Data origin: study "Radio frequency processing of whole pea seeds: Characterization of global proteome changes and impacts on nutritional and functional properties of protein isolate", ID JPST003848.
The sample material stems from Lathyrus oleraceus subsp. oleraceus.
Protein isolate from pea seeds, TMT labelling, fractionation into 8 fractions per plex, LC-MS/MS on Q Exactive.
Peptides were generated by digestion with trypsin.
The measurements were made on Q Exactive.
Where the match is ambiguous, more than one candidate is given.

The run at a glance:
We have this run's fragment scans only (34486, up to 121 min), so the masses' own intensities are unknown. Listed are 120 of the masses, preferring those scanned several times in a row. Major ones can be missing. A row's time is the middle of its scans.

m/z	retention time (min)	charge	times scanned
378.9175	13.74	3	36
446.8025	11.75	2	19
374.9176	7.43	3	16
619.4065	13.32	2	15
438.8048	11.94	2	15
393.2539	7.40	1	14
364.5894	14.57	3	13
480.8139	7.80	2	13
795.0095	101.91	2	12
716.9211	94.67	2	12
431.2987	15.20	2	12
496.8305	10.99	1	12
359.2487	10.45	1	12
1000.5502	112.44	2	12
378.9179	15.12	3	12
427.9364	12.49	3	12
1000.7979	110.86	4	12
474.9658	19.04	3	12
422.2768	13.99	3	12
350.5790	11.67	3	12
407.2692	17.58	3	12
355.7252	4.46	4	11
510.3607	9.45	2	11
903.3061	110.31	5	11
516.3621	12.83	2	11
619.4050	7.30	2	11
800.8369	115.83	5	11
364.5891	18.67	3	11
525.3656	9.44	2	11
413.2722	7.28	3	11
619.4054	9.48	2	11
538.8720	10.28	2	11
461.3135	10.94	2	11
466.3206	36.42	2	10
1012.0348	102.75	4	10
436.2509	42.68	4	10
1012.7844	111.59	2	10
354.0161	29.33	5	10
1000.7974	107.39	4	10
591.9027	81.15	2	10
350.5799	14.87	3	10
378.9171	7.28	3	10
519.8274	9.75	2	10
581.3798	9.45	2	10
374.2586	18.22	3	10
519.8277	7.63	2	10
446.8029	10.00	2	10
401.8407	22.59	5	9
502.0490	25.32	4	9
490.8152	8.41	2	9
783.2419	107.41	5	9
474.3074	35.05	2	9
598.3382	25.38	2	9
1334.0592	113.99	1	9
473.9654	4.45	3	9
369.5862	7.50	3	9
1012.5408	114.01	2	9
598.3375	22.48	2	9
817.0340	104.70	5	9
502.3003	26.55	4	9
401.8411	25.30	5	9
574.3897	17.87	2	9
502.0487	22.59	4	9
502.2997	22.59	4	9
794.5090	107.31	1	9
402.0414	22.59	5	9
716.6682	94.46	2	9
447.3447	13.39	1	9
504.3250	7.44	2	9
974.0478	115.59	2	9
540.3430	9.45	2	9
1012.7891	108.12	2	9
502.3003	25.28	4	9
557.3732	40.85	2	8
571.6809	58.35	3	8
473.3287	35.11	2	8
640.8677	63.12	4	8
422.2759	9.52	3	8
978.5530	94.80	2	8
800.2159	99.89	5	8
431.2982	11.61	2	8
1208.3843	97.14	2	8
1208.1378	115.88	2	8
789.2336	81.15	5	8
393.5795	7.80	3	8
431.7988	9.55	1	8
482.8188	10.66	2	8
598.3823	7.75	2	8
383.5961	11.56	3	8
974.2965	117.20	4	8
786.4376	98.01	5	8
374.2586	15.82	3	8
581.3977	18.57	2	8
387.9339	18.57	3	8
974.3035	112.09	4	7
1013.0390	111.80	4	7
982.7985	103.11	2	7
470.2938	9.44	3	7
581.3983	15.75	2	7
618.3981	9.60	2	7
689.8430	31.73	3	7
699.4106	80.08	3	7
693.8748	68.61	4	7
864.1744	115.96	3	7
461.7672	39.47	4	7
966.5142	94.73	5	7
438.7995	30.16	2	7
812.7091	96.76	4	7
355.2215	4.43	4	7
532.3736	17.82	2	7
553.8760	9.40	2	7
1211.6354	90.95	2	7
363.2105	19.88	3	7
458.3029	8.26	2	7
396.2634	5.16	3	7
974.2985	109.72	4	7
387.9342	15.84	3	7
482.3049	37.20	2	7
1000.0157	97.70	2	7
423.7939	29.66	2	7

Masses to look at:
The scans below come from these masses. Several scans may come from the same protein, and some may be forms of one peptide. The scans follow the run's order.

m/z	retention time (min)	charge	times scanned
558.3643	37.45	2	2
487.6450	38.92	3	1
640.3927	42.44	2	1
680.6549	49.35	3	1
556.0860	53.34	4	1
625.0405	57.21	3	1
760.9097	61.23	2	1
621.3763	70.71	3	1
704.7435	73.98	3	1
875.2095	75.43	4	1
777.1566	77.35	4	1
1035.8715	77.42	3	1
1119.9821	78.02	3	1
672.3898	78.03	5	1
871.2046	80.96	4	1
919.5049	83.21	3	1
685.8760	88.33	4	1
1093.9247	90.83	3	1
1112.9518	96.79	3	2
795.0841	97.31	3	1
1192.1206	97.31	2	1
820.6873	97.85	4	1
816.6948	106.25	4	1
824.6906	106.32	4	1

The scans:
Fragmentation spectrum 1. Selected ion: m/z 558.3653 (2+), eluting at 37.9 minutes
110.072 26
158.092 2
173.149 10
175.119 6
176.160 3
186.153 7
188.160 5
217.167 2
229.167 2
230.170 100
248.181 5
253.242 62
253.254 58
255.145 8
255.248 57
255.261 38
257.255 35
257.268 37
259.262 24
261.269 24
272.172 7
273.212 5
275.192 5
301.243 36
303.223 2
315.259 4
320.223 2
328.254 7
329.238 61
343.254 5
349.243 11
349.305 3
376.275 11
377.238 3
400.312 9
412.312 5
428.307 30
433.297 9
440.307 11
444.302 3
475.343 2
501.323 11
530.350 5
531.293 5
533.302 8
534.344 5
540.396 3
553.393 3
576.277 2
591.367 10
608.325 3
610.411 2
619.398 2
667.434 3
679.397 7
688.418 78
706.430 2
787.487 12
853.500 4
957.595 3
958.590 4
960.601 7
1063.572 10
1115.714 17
Matches:
* [TMT6plex]-VVPGTGK[TMT6plex]: 99%
From: a variant or close relative of dihydropyrimidinase (KIW84_020585, A0A9D4Y6S0)
Labelled peaks: 230.170 (cleaved tag); 688.418 (y5); 329.238 (b1); 301.243 (a1); 428.307 (b2); 1115.714 (precursor); 787.487 (y6); 376.275 (y1); 591.367 (y4); 400.312 (a2); 433.297 (y2); 534.344 (y3)

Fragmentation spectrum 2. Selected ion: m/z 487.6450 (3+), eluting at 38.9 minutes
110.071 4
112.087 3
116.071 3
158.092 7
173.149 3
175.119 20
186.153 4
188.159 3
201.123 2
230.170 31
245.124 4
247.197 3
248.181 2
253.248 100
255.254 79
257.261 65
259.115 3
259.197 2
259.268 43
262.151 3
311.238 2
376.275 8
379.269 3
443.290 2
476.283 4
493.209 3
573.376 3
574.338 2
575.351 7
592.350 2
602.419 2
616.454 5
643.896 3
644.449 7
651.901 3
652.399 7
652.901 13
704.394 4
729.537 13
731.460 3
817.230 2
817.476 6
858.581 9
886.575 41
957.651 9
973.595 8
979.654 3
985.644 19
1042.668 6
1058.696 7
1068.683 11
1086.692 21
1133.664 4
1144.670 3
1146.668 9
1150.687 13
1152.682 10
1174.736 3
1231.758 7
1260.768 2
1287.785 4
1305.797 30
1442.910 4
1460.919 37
Matches:
* [TMT6plex]-GK[TMT6plex]IEVTISR: 99%
From: dihydropyrimidinase (KIW84_020585, A0A9D4Y6S0)
Labelled peaks: 886.575 (b4); 1460.919 (precursor); 230.170 (cleaved tag); 1086.692 (b6); 175.119 (y1); 985.644 (b5); 729.537 (a3); 1068.683 (b6-18); 858.581 (a4); 957.651 (a5); 575.351 (y5); 158.092 (y1-17); 1058.696 (a6); 644.449 (b2); 817.476 (y7); 616.454 (a2); 245.124 (y2-17); 704.394 (y6); 476.283 (y4); 379.269 (b3(2+)); 1174.736 (y8); 262.151 (y2); 112.087 (immonium R-17); 259.197 (a1)

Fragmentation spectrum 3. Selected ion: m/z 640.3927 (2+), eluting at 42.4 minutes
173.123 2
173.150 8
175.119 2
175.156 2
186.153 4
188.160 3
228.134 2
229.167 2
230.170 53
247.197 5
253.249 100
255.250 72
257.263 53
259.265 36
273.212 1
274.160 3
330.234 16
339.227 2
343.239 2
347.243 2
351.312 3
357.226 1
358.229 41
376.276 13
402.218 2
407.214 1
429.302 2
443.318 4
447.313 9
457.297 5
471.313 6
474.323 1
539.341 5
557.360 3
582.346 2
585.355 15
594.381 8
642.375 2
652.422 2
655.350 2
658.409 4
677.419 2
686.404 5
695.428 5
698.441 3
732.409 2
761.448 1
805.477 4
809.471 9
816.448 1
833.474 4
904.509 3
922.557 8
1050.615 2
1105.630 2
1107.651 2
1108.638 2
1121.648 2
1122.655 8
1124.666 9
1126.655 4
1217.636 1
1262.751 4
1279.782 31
Matches:
* [TMT6plex]-QINTFAK[TMT6plex]: 99%
From: dihydrolipoyllysine-residue succinyltransferase (KIW84_020321, A0A9D4Y522)
Labelled peaks: 230.170 (cleaved tag); 358.229 (b1); 1279.782 (precursor); 330.234 (a1); 585.355 (b3); 376.276 (y1); 809.471 (y5); 447.313 (y2); 594.381 (y3); 922.557 (y6); 471.313 (b2); 695.428 (y4); 686.404 (b4); 805.477 (a5); 833.474 (b5); 443.318 (a2); 658.409 (a4); 904.509 (b6); 557.360 (a3); 429.302 (y2-18); 677.419 (y4-18); 816.448 (b5-17)

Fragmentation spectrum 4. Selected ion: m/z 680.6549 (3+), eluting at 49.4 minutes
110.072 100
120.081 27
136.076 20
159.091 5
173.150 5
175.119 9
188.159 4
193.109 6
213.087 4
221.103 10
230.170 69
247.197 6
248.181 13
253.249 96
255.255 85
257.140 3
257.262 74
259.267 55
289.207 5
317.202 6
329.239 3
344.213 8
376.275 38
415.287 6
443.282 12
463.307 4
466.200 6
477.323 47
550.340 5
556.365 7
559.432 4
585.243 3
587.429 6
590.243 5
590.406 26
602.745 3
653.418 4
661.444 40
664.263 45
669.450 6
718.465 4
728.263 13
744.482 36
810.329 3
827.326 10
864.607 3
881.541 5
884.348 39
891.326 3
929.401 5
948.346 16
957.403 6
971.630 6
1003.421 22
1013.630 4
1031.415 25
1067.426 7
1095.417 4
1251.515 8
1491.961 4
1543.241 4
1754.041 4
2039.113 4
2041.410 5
Matches:
* [+229.1629]-SC[+45.9877]M[+15.9949]DYGFHM[+15.9949]AITK[+229.1629]: 90%
From: dihydropyrimidinase (KIW84_020585, A0A9D4Y6S0)
Labelled peaks: 110.072 (immonium H); 230.170 (cleaved tag); 477.323 (y2); 664.263 (b4-64); 661.444 (y4); 884.348 (b6-64); 376.275 (y1); 744.482 (y5-64); 120.081 (immonium F); 590.406 (y3); 1031.415 (b7-64); 136.076 (immonium Y); 948.346 (b6); 728.263 (b4); 827.326 (b5-64); 1067.426 (a7); 317.202 (b1); 466.200 (b2); 881.541 (y6-64); 289.207 (a1); 1095.417 (b7); 585.243 (a3); 891.326 (b5)

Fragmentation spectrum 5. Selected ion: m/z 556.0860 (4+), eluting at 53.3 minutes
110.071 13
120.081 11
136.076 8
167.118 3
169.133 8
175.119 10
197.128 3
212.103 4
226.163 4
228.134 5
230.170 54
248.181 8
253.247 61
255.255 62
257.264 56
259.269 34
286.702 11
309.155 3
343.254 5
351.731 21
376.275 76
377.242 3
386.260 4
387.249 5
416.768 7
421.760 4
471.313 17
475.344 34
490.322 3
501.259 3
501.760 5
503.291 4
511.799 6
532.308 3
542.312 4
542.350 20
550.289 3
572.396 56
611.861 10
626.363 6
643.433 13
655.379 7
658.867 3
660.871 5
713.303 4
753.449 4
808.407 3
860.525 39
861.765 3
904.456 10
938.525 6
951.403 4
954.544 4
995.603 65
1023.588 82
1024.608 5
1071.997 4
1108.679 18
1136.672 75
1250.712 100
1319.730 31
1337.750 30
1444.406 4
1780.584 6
Matches:
* [TMT6plex]-K[TMT6plex]DASYLNSLQAPVK[TMT6plex]: 99%
From: dihydropyrimidinase (KIW84_020585, A0A9D4Y6S0)
Labelled peaks: 1250.712 (b7); 1023.588 (b5); 376.275 (y1); 1136.672 (b6); 572.396 (y3); 230.170 (cleaved tag); 860.525 (b4); 475.344 (y2); 1319.730 (b8-18); 1337.750 (b8); 351.731 (b2(2+)); 1108.679 (a6); 643.433 (y4); 286.702 (y3(2+)); 136.076 (immonium Y); 169.133 (int(PV-28)); 387.249 (b3(2+)); 228.134 (int(LN)); 421.760 (b4-18(2+)); 503.291 (b5-18(2+)); 197.128 (int(PV))

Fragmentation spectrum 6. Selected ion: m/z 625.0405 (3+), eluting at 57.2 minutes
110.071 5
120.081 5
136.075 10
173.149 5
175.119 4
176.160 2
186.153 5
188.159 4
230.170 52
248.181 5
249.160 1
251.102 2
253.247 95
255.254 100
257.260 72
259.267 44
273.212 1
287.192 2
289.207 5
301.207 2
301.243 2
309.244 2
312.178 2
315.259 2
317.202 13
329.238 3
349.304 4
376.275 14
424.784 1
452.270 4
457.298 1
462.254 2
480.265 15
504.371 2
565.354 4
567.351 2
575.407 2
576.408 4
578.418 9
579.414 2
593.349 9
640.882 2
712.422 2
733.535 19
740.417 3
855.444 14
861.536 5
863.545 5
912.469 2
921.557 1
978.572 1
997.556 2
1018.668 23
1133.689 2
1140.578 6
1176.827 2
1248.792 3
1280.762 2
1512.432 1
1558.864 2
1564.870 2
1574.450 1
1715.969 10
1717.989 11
Matches:
* [TMT6plex]-SYLFDGLDK[TMT6plex]K[TMT6plex]: 99%
From: dihydropyrimidinase (KIW84_020585, A0A9D4Y6S0)
Labelled peaks: 230.170 (cleaved tag); 1018.668 (y5); 733.535 (y2); 480.265 (b2); 376.275 (y1); 855.444 (b5); 317.202 (b1); 136.075 (immonium Y); 593.349 (b3); 1140.578 (b8); 120.081 (immonium F); 289.207 (a1); 565.354 (a3); 452.270 (a2); 740.417 (b4); 912.469 (b6); 640.882 (y7(2+)); 1280.762 (y7); 1133.689 (y6); 462.254 (b2-18); 567.351 (y6(2+)); 712.422 (a4); 424.784 (y3(2+))

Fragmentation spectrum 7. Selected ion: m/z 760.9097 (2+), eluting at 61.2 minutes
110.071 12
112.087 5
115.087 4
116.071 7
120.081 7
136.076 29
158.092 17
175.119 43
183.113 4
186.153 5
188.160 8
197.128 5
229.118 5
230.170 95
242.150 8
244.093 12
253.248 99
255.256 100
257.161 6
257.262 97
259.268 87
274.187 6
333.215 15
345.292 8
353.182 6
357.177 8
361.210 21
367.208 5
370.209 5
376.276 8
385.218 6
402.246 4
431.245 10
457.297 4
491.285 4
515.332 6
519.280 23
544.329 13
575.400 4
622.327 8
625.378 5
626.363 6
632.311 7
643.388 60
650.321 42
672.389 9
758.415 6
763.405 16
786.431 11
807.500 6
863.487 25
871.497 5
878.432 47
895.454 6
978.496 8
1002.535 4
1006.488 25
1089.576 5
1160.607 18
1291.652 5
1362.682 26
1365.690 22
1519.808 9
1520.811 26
Matches:
* [TMT6plex]-MASMIDQLQVR: 99%
From: glucan endo-1,3-beta-D-glucosidase (KIW84_034213, A0A9D4Y3F1)
Labelled peaks: 230.170 (cleaved tag); 643.388 (y5); 878.432 (b6); 175.119 (y1); 650.321 (b4); 1520.811 (precursor); 1006.488 (b7); 519.280 (b3); 361.210 (b1); 1160.607 (y10); 158.092 (y1-17); 763.405 (b5); 333.215 (a1); 357.177 (int(IDQ)); 978.496 (a7); 622.327 (a4); 632.311 (b4-18); 758.415 (y6); 274.187 (y2); 515.332 (y4); 385.218 (y3-17); 257.161 (y2-17); 626.363 (y5-17); 1089.576 (y9); 112.087 (immonium R-17); 871.497 (y7); 370.209 (int(QLQ)); 491.285 (a3); 402.246 (y3); 1002.535 (y8)

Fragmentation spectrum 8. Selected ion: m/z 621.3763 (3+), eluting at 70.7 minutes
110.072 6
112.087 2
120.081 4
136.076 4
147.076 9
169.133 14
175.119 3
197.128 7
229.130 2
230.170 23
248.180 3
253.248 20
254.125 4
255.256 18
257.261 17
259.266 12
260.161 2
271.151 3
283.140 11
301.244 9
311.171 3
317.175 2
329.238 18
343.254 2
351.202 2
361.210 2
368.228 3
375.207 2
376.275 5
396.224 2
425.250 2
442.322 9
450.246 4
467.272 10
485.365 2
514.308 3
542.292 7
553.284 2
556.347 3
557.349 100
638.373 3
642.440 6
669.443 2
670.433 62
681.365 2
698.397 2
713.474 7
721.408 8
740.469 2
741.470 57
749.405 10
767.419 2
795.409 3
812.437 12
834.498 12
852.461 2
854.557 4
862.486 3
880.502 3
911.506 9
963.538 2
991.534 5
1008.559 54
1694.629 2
Matches: none found

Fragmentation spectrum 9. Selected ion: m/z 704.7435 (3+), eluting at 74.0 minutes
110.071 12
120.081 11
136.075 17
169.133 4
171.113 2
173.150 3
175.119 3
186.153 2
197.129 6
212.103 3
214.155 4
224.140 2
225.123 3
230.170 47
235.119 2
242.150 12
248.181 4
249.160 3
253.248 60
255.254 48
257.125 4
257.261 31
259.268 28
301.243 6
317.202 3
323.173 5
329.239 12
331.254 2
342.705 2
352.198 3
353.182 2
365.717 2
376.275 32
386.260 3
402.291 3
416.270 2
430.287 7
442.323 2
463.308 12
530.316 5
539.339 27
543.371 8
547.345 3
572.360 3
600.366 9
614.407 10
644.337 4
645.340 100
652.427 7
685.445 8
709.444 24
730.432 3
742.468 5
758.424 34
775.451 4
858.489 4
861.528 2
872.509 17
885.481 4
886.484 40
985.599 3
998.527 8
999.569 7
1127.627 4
Matches:
* [TMT6plex]-VSNDIQLQLYGLYK[TMT6plex]: 99%
From: Acyl-CoA-binding domain-containing protein 1 (KIW84_052353, A0A9D4WQ21)
Labelled peaks: 645.340 (b4); 230.170 (cleaved tag); 886.484 (b6); 758.424 (b5); 376.275 (y1); 539.339 (y2); 709.444 (y4); 136.075 (immonium Y); 872.509 (y5); 329.239 (b1); 242.150 (int(IQ)); 652.427 (y3); 999.569 (b7); 301.243 (a1); 530.316 (b3); 858.489 (a6); 214.155 (int(IQ-28)); 1127.627 (b8); 730.432 (a5); 985.599 (y6); 171.113 (int(GL)); 416.270 (b2)

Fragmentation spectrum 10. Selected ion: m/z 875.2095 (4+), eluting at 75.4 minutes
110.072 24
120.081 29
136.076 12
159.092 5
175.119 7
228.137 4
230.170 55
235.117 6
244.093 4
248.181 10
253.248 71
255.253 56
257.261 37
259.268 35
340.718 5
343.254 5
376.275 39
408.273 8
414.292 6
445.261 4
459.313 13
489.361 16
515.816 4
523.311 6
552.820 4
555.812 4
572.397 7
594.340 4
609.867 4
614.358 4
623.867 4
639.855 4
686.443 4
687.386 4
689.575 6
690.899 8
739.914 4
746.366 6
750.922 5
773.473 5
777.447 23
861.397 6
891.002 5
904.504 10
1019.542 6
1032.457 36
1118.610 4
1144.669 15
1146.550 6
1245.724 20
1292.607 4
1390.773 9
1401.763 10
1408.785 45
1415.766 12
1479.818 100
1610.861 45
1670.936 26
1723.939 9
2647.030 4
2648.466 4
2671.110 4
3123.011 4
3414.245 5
Matches:
* [TMT6plex]-LK[TMT6plex]DSQNTYAMLTTFNEVDMSNLM[Oxidation]K[TMT6plex]: 85%
* [TMT6plex]-LK[TMT6plex]DSQNTYAMLTTFNEVDM[Oxidation]SNLMK[TMT6plex]: 5%
From: dihydrolipoyllysine-residue succinyltransferase (KIW84_020321, A0A9D4Y522)
Labelled peaks, taking the likeliest candidate: 1479.818 (b9); 230.170 (cleaved tag); 1610.861 (b10); 1408.785 (b8); 376.275 (y1); 120.081 (immonium F); 1245.724 (b7); 1144.669 (b6); 459.313 (y2-64); 136.076 (immonium Y); 1390.773 (b8-18); 1723.939 (b11); 408.273 (b3(2+)); 572.397 (y3-64); 523.311 (y2); 1019.542 (y7-64); 343.254 (b1); 773.473 (y5-64); 614.358 (b7-18(2+)); 686.443 (y4-64); 515.816 (b5(2+)); 1118.610 (y8-64)

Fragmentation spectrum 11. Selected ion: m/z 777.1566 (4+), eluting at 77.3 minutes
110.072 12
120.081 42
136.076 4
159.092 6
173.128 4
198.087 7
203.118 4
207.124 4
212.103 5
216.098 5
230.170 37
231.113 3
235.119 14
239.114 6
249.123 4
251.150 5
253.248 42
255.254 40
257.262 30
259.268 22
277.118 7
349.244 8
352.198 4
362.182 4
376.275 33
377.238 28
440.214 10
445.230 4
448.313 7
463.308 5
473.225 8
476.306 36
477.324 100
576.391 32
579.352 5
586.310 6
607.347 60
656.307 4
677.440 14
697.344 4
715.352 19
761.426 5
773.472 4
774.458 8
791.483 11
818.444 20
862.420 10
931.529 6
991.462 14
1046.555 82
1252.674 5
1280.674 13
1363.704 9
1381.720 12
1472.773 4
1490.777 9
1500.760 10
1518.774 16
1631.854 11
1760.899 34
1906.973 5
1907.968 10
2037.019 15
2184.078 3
Matches:
* [TMT6plex]-FVMPGGIDPHTHLEFEFMNTVTK[TMT6plex]: 99%
From: dihydropyrimidinase (KIW84_020585, A0A9D4Y6S0)
Labelled peaks: 477.324 (y2); 1046.555 (b8); 607.347 (b3); 120.081 (immonium F); 230.170 (cleaved tag); 476.306 (b2); 1760.899 (b14); 376.275 (y1); 576.391 (y3); 377.238 (b1); 818.444 (b6); 715.352 (int(PHTHLE)); 1518.774 (b12); 2037.019 (b16); 677.440 (y4); 235.119 (int(PH)); 1280.674 (b10); 1381.720 (b11); 110.072 (immonium H); 1631.854 (b13); 791.483 (y5); 440.214 (int(PGGID)); 1907.968 (b15); 1500.760 (b12-18); 1490.777 (a12); 1363.704 (b11-18); 473.225 (int(PHTH)); 349.244 (a1); 774.458 (y5-17); 277.118 (int(EF)); 198.087 (int(NT-18)); 448.313 (a2); 931.529 (b7); 586.310 (int(PHTHL)); 239.114 (int(HT)); 216.098 (int(NT)); 761.426 (b5); 1252.674 (a10); 212.103 (int(PGG)); 579.352 (a3); 251.150 (int(HL)); 249.123 (int(EF-28)); 773.472 (y5-18); 352.198 (int(THL)); 207.124 (int(PH-28)); 2184.078 (b17)

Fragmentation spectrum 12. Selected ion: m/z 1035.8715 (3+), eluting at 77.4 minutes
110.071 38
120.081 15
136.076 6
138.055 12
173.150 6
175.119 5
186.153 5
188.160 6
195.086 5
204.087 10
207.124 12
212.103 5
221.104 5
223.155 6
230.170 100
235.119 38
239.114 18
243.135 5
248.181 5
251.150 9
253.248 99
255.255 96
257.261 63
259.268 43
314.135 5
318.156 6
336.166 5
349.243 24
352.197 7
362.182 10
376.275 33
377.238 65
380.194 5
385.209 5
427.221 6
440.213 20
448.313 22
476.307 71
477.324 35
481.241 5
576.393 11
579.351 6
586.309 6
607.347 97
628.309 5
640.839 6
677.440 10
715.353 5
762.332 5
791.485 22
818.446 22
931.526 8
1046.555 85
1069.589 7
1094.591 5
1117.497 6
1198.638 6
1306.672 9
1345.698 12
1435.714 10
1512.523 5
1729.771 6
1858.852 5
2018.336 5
Same neutral mass as scan 11, at another charge and at about the same time. Shared peaks include scan 11's b6, b7, b8, y1, y2, y3, y4 and y5.
Matches:
* [TMT6plex]-FVMPGGIDPHTHLEFEFMNTVTK[TMT6plex]: 99%
From: dihydropyrimidinase (KIW84_020585, A0A9D4Y6S0)
Labelled peaks: 230.170 (cleaved tag); 607.347 (b3); 1046.555 (b8); 476.307 (b2); 377.238 (b1); 235.119 (int(PH)); 110.071 (immonium H); 477.324 (y2); 376.275 (y1); 349.243 (a1); 818.446 (b6); 791.485 (y5); 448.313 (a2); 440.213 (int(PGGID)); 239.114 (int(HT)); 120.081 (immonium F); 207.124 (int(PH-28)); 1345.698 (y9); 576.393 (y3); 362.182 (int(HLE-18)); 677.440 (y4); 251.150 (int(HL)); 931.526 (b7); 352.197 (int(THL)); 1069.589 (y7); 318.156 (int(PHT-18)); 579.351 (a3); 640.839 (b10(2+)); 1198.638 (y8); 223.155 (int(HL-28)); 586.309 (int(PHTHL)); 336.166 (int(PHT)); 380.194 (int(HLE)); 715.353 (int(PHTHLE)); 481.241 (int(THLE)); 212.103 (int(PGG)); 221.104 (int(HT-18)); 243.135 (int(LE))

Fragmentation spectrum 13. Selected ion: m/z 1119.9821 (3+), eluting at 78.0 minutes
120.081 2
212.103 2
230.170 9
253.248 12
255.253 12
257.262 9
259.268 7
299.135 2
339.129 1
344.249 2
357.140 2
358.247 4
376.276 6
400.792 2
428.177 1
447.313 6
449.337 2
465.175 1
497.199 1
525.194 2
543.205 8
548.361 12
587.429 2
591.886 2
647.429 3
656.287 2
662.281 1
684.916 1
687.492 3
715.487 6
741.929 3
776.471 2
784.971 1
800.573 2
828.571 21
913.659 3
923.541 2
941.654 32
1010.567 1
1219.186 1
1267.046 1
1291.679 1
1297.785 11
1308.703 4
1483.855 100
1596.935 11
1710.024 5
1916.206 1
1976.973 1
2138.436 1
Matches:
* [TMT6plex]-K[TMT6plex]GAILPGSDADIIILNPNSSFEVTAK[TMT6plex]: 99%
From: dihydropyrimidinase (KIW84_020585, A0A9D4Y6S0)
Labelled peaks: 1483.855 (b11); 941.654 (b5); 828.571 (b4); 548.361 (y3); 1297.785 (b9); 1596.935 (b12); 230.170 (cleaved tag); 543.205 (int(PGSDAD)); 376.276 (y1); 715.487 (b3); 447.313 (y2); 1710.024 (b13); 358.247 (b3(2+)); 1308.703 (y10); 647.429 (y4); 913.659 (a5); 687.492 (a3); 587.429 (b1); 776.471 (y5); 212.103 (int(NP)); 923.541 (y6); 357.140 (int(PGSD)); 591.886 (b8(2+)); 800.573 (a4); 120.081 (immonium F); 299.135 (int(PNS)); 428.177 (int(PGSDA)); 684.916 (b10(2+)); 1291.679 (y10-17); 1010.567 (y7); 662.281 (int(PNSSFE))

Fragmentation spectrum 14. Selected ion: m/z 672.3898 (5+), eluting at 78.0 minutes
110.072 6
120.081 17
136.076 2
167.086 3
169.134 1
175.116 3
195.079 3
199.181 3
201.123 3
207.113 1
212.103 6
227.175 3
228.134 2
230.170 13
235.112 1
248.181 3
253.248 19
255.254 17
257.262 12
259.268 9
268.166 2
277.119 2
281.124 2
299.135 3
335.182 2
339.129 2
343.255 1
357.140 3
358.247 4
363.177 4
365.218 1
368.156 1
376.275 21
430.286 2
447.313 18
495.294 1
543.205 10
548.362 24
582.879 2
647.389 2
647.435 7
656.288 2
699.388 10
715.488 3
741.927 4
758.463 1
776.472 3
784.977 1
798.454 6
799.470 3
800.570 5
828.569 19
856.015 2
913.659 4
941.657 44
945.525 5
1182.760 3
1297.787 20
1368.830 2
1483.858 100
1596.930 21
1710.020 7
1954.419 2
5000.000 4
Same neutral mass as scan 13, in a different charge state and at about the same time. Shared peaks include scan 13's b11, b12, b13, y1, y2, y3, y4 and y5.
Matches:
* [TMT6plex]-K[TMT6plex]GAILPGSDADIIILNPNSSFEVTAK[TMT6plex]: 99%
From: dihydropyrimidinase (KIW84_020585, A0A9D4Y6S0)
Labelled peaks: 1483.858 (b11); 941.657 (b5); 548.362 (y3); 1596.930 (b12); 376.275 (y1); 1297.787 (b9); 828.569 (b4); 447.313 (y2); 120.081 (immonium F); 230.170 (cleaved tag); 543.205 (int(PGSDAD)); 647.435 (y4); 1710.020 (b13); 212.103 (int(NP)); 800.570 (a4); 913.659 (a5); 358.247 (b3(2+)); 357.140 (int(PGSD)); 1182.760 (b8); 776.472 (y5); 227.175 (int(IL)); 201.123 (int(VT)); 715.488 (b3); 199.181 (int(IL-28)); 299.135 (int(PNS)); 1368.830 (b10); 281.124 (int(PNS-18)); 430.286 (y2-17); 228.134 (int(LN)); 582.879 (b8-18(2+)); 277.119 (int(FE)); 268.166 (int(LPG)); 758.463 (y5-18)

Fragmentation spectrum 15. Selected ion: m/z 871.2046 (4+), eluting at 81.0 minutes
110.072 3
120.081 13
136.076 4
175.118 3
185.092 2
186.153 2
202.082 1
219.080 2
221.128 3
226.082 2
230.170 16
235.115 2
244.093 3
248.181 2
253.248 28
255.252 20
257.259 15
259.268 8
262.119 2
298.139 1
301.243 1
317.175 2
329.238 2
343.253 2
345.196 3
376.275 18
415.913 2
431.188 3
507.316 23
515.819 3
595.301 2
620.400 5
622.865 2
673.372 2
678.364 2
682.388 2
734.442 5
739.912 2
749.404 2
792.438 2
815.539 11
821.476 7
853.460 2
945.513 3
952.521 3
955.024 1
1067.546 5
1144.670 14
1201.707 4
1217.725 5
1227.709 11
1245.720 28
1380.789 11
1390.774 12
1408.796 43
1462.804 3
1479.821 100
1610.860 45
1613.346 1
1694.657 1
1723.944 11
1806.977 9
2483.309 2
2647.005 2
Against scan 10, this peptide measures about 16.02 Da lighter. Recurring here: that scan's b5(2+), b6, b7, b8, b9, b10, b11 and y1.
Matches:
* [TMT6plex]-LK[TMT6plex]DSQNTYAMLTTFNEVDMSNLMK[TMT6plex]: 99%
From: dihydrolipoyllysine-residue succinyltransferase (KIW84_020321, A0A9D4Y522)
Labelled peaks: 1479.821 (b9); 1610.860 (b10); 1408.796 (b8); 1245.720 (b7); 507.316 (y2); 376.275 (y1); 230.170 (cleaved tag); 1144.670 (b6); 120.081 (immonium F); 1390.774 (b8-18); 1380.789 (a8); 815.539 (b3); 1723.944 (b11); 1227.709 (b7-18); 1806.977 (b12-18); 821.476 (y5); 620.400 (y3); 1217.725 (a7); 1067.546 (y7); 734.442 (y4); 136.076 (immonium Y); 244.093 (int(NE)); 1462.804 (b9-17); 952.521 (y6); 515.819 (b5(2+)); 431.188 (int(SQNT)); 262.119 (int(FN)); 219.080 (int(MS)); 226.082 (int(NE-18)); 343.253 (b1); 202.082 (int(SN))

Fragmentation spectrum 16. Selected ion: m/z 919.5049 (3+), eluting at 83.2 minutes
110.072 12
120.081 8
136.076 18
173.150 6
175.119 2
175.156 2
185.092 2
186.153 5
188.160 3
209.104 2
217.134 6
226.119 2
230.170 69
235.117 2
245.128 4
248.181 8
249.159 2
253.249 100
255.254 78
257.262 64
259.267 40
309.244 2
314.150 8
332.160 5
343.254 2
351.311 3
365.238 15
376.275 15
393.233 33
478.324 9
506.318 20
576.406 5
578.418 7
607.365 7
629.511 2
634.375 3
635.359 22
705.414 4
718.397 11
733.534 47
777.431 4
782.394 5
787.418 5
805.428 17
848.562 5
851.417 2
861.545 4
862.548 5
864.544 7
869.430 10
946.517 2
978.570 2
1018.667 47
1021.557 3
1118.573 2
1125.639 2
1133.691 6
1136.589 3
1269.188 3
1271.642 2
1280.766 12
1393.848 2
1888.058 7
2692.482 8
Against scan 6, this peptide measures about 883.39 Da heavier. Shared peaks include scan 6's y1, y2, y5, y6 and y7.
Matches:
* [TMT6plex]-YIEM[Oxidation]SPFSYLFDGLDK[TMT6plex]K[TMT6plex]: 99%
From: dihydropyrimidinase (KIW84_020585, A0A9D4Y6S0)
Labelled peaks: 230.170 (cleaved tag); 733.534 (y2); 1018.667 (y5); 393.233 (b1); 635.359 (b3); 506.318 (b2); 136.076 (immonium Y); 805.428 (b5-64); 365.238 (a1); 376.275 (y1); 1280.766 (y7); 718.397 (b4-64); 869.430 (b5); 478.324 (a2); 120.081 (immonium F); 314.150 (int(SPF-18)); 607.365 (a3); 1888.058 (y12); 1133.691 (y6); 332.160 (int(SPF)); 782.394 (b4); 848.562 (y3); 1136.589 (b8-64); 1393.848 (y8); 851.417 (b5-18)

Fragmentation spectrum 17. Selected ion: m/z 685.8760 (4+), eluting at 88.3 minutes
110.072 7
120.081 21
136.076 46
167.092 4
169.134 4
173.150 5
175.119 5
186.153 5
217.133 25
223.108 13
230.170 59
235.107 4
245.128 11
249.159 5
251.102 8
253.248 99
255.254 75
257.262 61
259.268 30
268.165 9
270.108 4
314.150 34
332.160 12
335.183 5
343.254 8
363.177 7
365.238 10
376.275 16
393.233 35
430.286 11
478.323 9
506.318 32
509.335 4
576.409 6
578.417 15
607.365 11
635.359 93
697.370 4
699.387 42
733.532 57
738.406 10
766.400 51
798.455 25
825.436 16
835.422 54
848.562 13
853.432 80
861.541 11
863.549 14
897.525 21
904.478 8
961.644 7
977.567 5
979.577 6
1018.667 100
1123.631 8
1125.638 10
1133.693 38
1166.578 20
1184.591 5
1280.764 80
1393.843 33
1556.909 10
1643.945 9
Compared with scan 16, the neutral mass is about 16.02 Da lighter. The peaks in common include scan 16's b3, y1, y2, y3, y5, y6, y7 and y8.
Matches:
* [TMT6plex]-YIEMSPFSYLFDGLDK[TMT6plex]K[TMT6plex]: 99%
From: dihydropyrimidinase (KIW84_020585, A0A9D4Y6S0)
Labelled peaks: 1018.667 (y5); 635.359 (b3); 853.432 (b5); 1280.764 (y7); 230.170 (cleaved tag); 733.532 (y2); 835.422 (b5-18); 766.400 (b4); 136.076 (immonium Y); 1133.693 (y6); 393.233 (b1); 314.150 (int(SPF-18)); 1393.843 (y8); 506.318 (b2); 217.133 (int(PF-28)); 120.081 (immonium F); 1166.578 (b8-18); 376.275 (y1); 825.436 (a5); 848.562 (y3); 223.108 (int(SY-28)); 332.160 (int(SPF)); 245.128 (int(PF)); 607.365 (a3); 365.238 (a1); 738.406 (a4); 1556.909 (y9); 478.323 (a2); 1643.945 (y10); 251.102 (int(SY)); 961.644 (y4); 1184.591 (b8); 235.107 (int(FS))

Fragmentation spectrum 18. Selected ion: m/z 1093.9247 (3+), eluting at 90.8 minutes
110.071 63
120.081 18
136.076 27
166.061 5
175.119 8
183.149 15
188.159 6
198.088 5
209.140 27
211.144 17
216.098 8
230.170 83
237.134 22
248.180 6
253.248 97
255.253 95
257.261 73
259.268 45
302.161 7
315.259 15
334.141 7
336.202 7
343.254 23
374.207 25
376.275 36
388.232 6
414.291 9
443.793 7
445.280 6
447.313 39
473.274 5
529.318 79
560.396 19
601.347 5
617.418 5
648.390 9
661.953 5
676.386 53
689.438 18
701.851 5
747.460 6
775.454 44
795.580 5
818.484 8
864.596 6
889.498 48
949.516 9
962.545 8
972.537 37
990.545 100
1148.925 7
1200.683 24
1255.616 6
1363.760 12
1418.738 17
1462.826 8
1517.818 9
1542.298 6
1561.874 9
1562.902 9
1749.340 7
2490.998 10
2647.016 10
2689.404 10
Matches:
* [TMT6plex]-LADFVNTPLYVVHVM[Oxidation]SIDAMEEIAK[TMT6plex]: 90%
* [TMT6plex]-LADFVNTPLYVVHVMSIDAM[Oxidation]EEIAK[TMT6plex]: 10%
From: dihydropyrimidinase (KIW84_020585, A0A9D4Y6S0)
Labelled peaks, taking the likeliest candidate: 990.545 (b7); 230.170 (cleaved tag); 529.318 (b3); 110.071 (immonium H); 676.386 (b4); 889.498 (b6); 775.454 (b5); 447.313 (y2); 972.537 (b7-18); 376.275 (y1); 209.140 (int(VH-28)); 136.076 (immonium Y); 374.207 (int(PLY)); 1200.683 (b9); 343.254 (b1); 237.134 (int(VH)); 560.396 (y3); 120.081 (immonium F); 689.438 (y4); 211.144 (int(PL)); 1418.738 (y11-64); 183.149 (int(PL-28)); 315.259 (a1); 648.390 (a4); 414.291 (b2); 949.516 (y6); 1561.874 (b12); 818.484 (y5); 1462.826 (b11); 216.098 (int(NT)); 962.545 (a7); 334.141 (int(ADF)); 336.202 (int(VVH)); 747.460 (a5); 473.274 (int(PLYV)); 198.088 (int(NT-18))

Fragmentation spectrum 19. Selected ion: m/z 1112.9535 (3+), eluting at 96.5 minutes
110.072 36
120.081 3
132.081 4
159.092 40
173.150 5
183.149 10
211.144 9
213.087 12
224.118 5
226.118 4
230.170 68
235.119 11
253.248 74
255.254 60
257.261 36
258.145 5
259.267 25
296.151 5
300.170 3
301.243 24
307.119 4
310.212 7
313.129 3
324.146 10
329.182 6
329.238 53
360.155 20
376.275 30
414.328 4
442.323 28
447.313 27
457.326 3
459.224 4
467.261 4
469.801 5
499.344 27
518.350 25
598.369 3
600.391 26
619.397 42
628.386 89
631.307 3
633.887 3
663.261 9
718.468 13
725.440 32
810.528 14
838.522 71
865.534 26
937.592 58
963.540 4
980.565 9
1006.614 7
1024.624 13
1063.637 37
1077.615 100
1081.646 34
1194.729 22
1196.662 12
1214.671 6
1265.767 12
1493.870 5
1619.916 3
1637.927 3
Matches:
* [TMT6plex]-VIGEPIVSGLALDGSWLWHPDFVTAAK[TMT6plex]: 99%
From: dihydropyrimidinase (KIW84_020585, A0A9D4Y6S0)
Labelled peaks: 1077.615 (y8); 628.386 (b4); 838.522 (b6); 230.170 (cleaved tag); 937.592 (b7); 329.238 (b1); 619.397 (y4); 159.092 (immonium W); 1063.637 (b9-18); 110.072 (immonium H); 1081.646 (b9); 725.440 (b5); 376.275 (y1); 442.323 (b2); 447.313 (y2); 499.344 (b3); 600.391 (a4); 865.534 (y6); 518.350 (y3); 301.243 (a1); 1194.729 (b10); 360.155 (int(PDF)); 810.528 (a6); 718.468 (y5); 1024.624 (b8); 213.087 (int(PD)); 1196.662 (y9-18); 1265.767 (b11); 235.119 (int(HP)); 183.149 (int(PI-28)); 324.146 (int(WH)); 980.565 (y7); 211.144 (int(PI)); 1006.614 (b8-18); 310.212 (int(PIV)); 1214.671 (y9); 329.182 (int(SGLA)); 296.151 (int(WH-28)); 258.145 (int(SGL)); 1493.870 (b13); 459.224 (int(PDFV)); 414.328 (a2); 963.540 (y7-17); 300.170 (int(WL)); 631.307 (int(PDFVTA)); 120.081 (immonium F); 1637.927 (b15); 1619.916 (b15-18)

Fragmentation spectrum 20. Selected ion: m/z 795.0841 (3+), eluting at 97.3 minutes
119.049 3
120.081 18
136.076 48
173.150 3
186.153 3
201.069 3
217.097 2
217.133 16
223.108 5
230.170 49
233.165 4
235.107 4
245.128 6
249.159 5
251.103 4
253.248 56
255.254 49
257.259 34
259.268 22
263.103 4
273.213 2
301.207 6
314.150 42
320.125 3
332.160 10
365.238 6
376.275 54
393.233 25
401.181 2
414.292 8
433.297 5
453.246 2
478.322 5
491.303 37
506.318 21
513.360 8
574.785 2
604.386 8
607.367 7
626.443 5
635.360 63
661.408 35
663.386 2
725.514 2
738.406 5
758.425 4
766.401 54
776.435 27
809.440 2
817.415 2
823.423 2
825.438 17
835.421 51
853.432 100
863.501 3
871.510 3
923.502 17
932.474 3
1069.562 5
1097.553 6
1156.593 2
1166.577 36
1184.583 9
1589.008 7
Against scan 17, this peptide measures about 357.24 Da lighter. Shared peaks include scan 17's b1, b2, b3, b4, b5, b8 and y1. Shifted by that mass: scan 17's y4 to 604.386 (y3 here), y5 to 661.408 (y4 here), y6 to 776.435 (y5 here), y7 to 923.502 (y6 here).
Matches:
* [TMT6plex]-YIEMSPFSYLFDGLDK[TMT6plex]: 99%
From: dihydropyrimidinase (KIW84_020585, A0A9D4Y6S0)
Labelled peaks: 853.432 (b5); 635.360 (b3); 376.275 (y1); 766.401 (b4); 835.421 (b5-18); 230.170 (cleaved tag); 136.076 (immonium Y); 314.150 (int(SPF-18)); 491.303 (y2); 1166.577 (b8-18); 661.408 (y4); 776.435 (y5); 393.233 (b1); 506.318 (b2); 120.081 (immonium F); 923.502 (y6); 825.438 (a5); 217.133 (int(PF-28)); 332.160 (int(SPF)); 1184.583 (b8); 604.386 (y3); 607.367 (a3); 365.238 (a1); 1097.553 (b7); 245.128 (int(PF)); 738.406 (a4); 1069.562 (a7); 223.108 (int(SY-28)); 478.322 (a2); 235.107 (int(FS)); 251.103 (int(SY)); 758.425 (y5-18); 263.103 (int(FD)); 932.474 (b6-18); 320.125 (int(FDG)); 453.246 (y6-18(2+)); 217.097 (int(FS-18)); 1156.593 (a8)
Probable co-eluting peptide: [TMT6plex]-AIVIVTVTEGK[TMT6plex]/2 at m/z 794.51, with 414.292 (b2); 433.297 (y2); 513.360 (b3); 626.443 (b4); 663.386 (y4); 725.514 (b5); 863.501 (y6)

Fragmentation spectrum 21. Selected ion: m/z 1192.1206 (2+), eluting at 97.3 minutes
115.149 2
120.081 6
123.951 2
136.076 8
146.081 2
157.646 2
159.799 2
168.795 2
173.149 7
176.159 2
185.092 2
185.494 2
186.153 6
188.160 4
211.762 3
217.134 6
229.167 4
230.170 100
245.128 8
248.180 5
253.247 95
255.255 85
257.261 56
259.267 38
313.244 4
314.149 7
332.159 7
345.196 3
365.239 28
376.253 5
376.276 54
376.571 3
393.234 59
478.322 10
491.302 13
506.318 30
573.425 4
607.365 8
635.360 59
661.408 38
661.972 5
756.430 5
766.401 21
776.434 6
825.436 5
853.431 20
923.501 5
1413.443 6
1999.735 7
Same neutral mass as scan 20, in a different charge state and at about the same time. Shared peaks include that scan's b3, b4, b5, y1, y2, y4, y5 and y6.
Matches:
* [TMT6plex]-YIEMSPFSYLFDGLDK[TMT6plex]: 99%
From: dihydropyrimidinase (KIW84_020585, A0A9D4Y6S0)
Labelled peaks: 230.170 (cleaved tag); 393.234 (b1); 635.360 (b3); 376.276 (y1); 661.408 (y4); 506.318 (b2); 365.239 (a1); 766.401 (b4); 853.431 (b5); 491.302 (y2); 478.322 (a2); 136.076 (immonium Y); 245.128 (int(PF)); 607.365 (a3); 332.159 (int(SPF)); 314.149 (int(SPF-18)); 120.081 (immonium F); 217.134 (int(PF-28)); 776.434 (y5); 923.501 (y6); 825.436 (a5); 185.092 (int(SP))

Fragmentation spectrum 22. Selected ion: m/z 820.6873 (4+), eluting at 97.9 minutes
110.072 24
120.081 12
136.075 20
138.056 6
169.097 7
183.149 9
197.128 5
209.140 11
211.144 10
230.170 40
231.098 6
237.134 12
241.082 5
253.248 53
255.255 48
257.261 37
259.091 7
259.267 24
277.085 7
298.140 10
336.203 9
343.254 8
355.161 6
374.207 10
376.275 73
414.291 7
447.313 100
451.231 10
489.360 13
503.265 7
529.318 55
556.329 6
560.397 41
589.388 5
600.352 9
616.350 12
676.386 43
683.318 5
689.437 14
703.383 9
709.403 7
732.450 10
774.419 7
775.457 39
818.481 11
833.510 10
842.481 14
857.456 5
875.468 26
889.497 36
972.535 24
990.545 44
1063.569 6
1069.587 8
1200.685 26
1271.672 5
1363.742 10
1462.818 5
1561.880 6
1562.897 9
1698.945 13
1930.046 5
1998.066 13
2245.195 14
Same neutral mass as scan 18, at another charge, but 7 min later. A modification may sit on another residue here, which would move the fragments between the two sites. Shared peaks include scan 18's b9, b11, b12, y1, y2, y3, y4 and y5.
Matches:
* [TMT6plex]-LADFVNTPLYVVHVMSIDAM[Oxidation]EEIAK[TMT6plex]: 85%
* [TMT6plex]-LADFVNTPLYVVHVM[Oxidation]SIDAMEEIAK[TMT6plex]: 10%
From: dihydropyrimidinase (KIW84_020585, A0A9D4Y6S0)
Labelled peaks, taking the likeliest candidate: 447.313 (y2); 376.275 (y1); 529.318 (b3); 990.545 (b7); 676.386 (b4); 560.397 (y3); 230.170 (cleaved tag); 775.457 (b5); 889.497 (b6); 1200.685 (b9); 110.072 (immonium H); 972.535 (b7-18); 136.075 (immonium Y); 689.437 (y4); 1998.066 (b16-18); 1698.945 (b13); 237.134 (int(VH)); 120.081 (immonium F); 209.140 (int(VH-28)); 818.481 (y5); 211.144 (int(PL)); 374.207 (int(PLY)); 1363.742 (b10); 336.203 (int(VVH)); 183.149 (int(PL-28)); 1069.587 (b8-18); 343.254 (b1); 277.085 (int(M[Oxidation]E)); 259.091 (int(EE)); 709.403 (int(PLYVVH)); 414.291 (b2); 1561.880 (b12); 231.098 (int(EE-28)); 1462.818 (b11); 241.082 (int(EE-18))

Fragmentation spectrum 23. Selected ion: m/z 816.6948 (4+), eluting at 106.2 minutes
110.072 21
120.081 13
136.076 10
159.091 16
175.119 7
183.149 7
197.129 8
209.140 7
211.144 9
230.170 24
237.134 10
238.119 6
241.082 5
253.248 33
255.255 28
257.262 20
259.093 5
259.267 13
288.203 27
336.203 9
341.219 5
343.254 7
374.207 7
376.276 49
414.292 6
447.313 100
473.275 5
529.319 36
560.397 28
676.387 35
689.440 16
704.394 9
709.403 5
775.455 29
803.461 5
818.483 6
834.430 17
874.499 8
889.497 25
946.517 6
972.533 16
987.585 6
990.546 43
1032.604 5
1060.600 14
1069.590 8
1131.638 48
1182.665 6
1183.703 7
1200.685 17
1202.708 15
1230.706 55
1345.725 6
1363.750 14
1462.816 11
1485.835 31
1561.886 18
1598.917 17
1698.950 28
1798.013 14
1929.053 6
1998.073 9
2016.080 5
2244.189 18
Against scan 22, the neutral mass is about 15.97 Da lighter. Recurring here: that scan's b11, b12, b13, y1, y2, y3, y4 and y5.
Matches:
* [TMT6plex]-LADFVNTPLYVVHVMSIDAMEEIAK[TMT6plex]: 99%
From: dihydropyrimidinase (KIW84_020585, A0A9D4Y6S0)
Labelled peaks: 447.313 (y2); 376.276 (y1); 990.546 (b7); 529.319 (b3); 676.387 (b4); 775.455 (b5); 1698.950 (b13); 560.397 (y3); 889.497 (b6); 230.170 (cleaved tag); 110.072 (immonium H); 1561.886 (b12); 2244.189 (b18); 1200.685 (b9); 689.440 (y4); 972.533 (b7-18); 1363.750 (b10); 1798.013 (b14); 120.081 (immonium F); 1462.816 (b11); 237.134 (int(VH)); 136.076 (immonium Y); 1998.073 (b16-18); 336.203 (int(VVH)); 211.144 (int(PL)); 1069.590 (b8-18); 209.140 (int(VH-28)); 374.207 (int(PLY)); 183.149 (int(PL-28)); 343.254 (b1); 818.483 (y5); 1182.665 (b9-18); 414.292 (b2); 1929.053 (b15); 1345.725 (b10-18); 259.093 (int(EE)); 241.082 (int(EE-18)); 2016.080 (b16); 473.275 (int(PLYV)); 709.403 (int(PLYVVH))

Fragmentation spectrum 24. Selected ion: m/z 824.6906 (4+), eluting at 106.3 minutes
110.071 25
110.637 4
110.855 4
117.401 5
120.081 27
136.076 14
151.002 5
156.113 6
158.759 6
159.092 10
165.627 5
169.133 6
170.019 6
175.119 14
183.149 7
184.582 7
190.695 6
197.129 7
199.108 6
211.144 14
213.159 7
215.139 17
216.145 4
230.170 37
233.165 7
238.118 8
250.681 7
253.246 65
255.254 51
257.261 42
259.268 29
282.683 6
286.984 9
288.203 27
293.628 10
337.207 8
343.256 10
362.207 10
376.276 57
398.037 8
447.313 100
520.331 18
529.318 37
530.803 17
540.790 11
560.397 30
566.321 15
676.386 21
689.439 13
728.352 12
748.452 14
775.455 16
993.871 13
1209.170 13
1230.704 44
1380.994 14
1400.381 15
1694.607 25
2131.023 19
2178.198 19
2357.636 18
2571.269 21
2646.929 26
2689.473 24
Compared with scan 18, the neutral mass is about 15.98 Da heavier. The peaks in common include that scan's b1, b3, b4, b5, y1, y2, y3 and y4.
Matches:
* [TMT6plex]-LADFVNTPLYVVHVM[Oxidation]SIDAM[Oxidation]EEIAK[TMT6plex]: 90%
From: dihydropyrimidinase (KIW84_020585, A0A9D4Y6S0)
Labelled peaks: 447.313 (y2); 376.276 (y1); 529.318 (b3); 230.170 (cleaved tag); 560.397 (y3); 120.081 (immonium F); 110.071 (immonium H); 676.386 (b4); 775.455 (b5); 136.076 (immonium Y); 689.439 (y4); 343.256 (b1); 362.207 (int(YVV))

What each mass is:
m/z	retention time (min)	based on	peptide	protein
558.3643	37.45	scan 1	[TMT6plex]-VVPGTGK[TMT6plex]	a variant or close relative of dihydropyrimidinase (A0A9D4Y6S0)
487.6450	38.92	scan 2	[TMT6plex]-GK[TMT6plex]IEVTISR	dihydropyrimidinase (A0A9D4Y6S0)
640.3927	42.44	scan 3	[TMT6plex]-QINTFAK[TMT6plex]	dihydrolipoyllysine-residue succinyltransferase (A0A9D4Y522)
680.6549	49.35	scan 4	[+229.1629]-SC[+45.9877]M[+15.9949]DYGFHM[+15.9949]AITK[+229.1629]	dihydropyrimidinase (A0A9D4Y6S0)
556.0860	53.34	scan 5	[TMT6plex]-K[TMT6plex]DASYLNSLQAPVK[TMT6plex]	dihydropyrimidinase (A0A9D4Y6S0)
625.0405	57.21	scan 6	[TMT6plex]-SYLFDGLDK[TMT6plex]K[TMT6plex]	dihydropyrimidinase (A0A9D4Y6S0)
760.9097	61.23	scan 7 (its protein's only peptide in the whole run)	[TMT6plex]-MASMIDQLQVR	glucan endo-1,3-beta-D-glucosidase (A0A9D4Y3F1) (rests on one peptide)
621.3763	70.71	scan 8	unknown	-
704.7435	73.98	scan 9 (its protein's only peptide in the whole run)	[TMT6plex]-VSNDIQLQLYGLYK[TMT6plex]	Acyl-CoA-binding domain-containing protein 1 (A0A9D4WQ21) (rests on one peptide)
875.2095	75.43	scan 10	[TMT6plex]-LK[TMT6plex]DSQNTYAMLTTFNEVDMSNLM[Oxidation]K[TMT6plex] (site uncertain)	dihydrolipoyllysine-residue succinyltransferase (A0A9D4Y522)
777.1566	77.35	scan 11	[TMT6plex]-FVMPGGIDPHTHLEFEFMNTVTK[TMT6plex]	dihydropyrimidinase (A0A9D4Y6S0)
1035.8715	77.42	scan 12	[TMT6plex]-FVMPGGIDPHTHLEFEFMNTVTK[TMT6plex]	dihydropyrimidinase (A0A9D4Y6S0)
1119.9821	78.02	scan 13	[TMT6plex]-K[TMT6plex]GAILPGSDADIIILNPNSSFEVTAK[TMT6plex]	dihydropyrimidinase (A0A9D4Y6S0)
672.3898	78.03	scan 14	[TMT6plex]-K[TMT6plex]GAILPGSDADIIILNPNSSFEVTAK[TMT6plex]	dihydropyrimidinase (A0A9D4Y6S0)
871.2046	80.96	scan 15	[TMT6plex]-LK[TMT6plex]DSQNTYAMLTTFNEVDMSNLMK[TMT6plex]	dihydrolipoyllysine-residue succinyltransferase (A0A9D4Y522)
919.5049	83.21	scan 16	[TMT6plex]-YIEM[Oxidation]SPFSYLFDGLDK[TMT6plex]K[TMT6plex]	dihydropyrimidinase (A0A9D4Y6S0)
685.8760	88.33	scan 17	[TMT6plex]-YIEMSPFSYLFDGLDK[TMT6plex]K[TMT6plex]	dihydropyrimidinase (A0A9D4Y6S0)
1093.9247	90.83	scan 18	[TMT6plex]-LADFVNTPLYVVHVM[Oxidation]SIDAMEEIAK[TMT6plex] (site uncertain)	dihydropyrimidinase (A0A9D4Y6S0)
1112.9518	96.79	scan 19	[TMT6plex]-VIGEPIVSGLALDGSWLWHPDFVTAAK[TMT6plex]	dihydropyrimidinase (A0A9D4Y6S0)
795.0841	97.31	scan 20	[TMT6plex]-YIEMSPFSYLFDGLDK[TMT6plex]	dihydropyrimidinase (A0A9D4Y6S0)
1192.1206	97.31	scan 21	[TMT6plex]-YIEMSPFSYLFDGLDK[TMT6plex]	dihydropyrimidinase (A0A9D4Y6S0)
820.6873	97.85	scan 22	[TMT6plex]-LADFVNTPLYVVHVMSIDAM[Oxidation]EEIAK[TMT6plex] (site uncertain)	dihydropyrimidinase (A0A9D4Y6S0)
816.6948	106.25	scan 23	[TMT6plex]-LADFVNTPLYVVHVMSIDAMEEIAK[TMT6plex]	dihydropyrimidinase (A0A9D4Y6S0)
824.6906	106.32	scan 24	[TMT6plex]-LADFVNTPLYVVHVM[Oxidation]SIDAM[Oxidation]EEIAK[TMT6plex]	dihydropyrimidinase (A0A9D4Y6S0)

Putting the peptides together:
- Scans 1, 2, 4, 5, 6, 11, 12, 13, 14, 16, 17, 18, 19, 20, 21, 22, 23 and 24: 11 peptides of dihydropyrimidinase (KIW84_020585, A0A9D4Y6S0) or of its close relatives.
- Scans 3, 10 and 15: 2 peptides of dihydrolipoyllysine-residue succinyltransferase (KIW84_020321, A0A9D4Y522). These scans cover residues 245-268 and 351-357 of its 458 residues.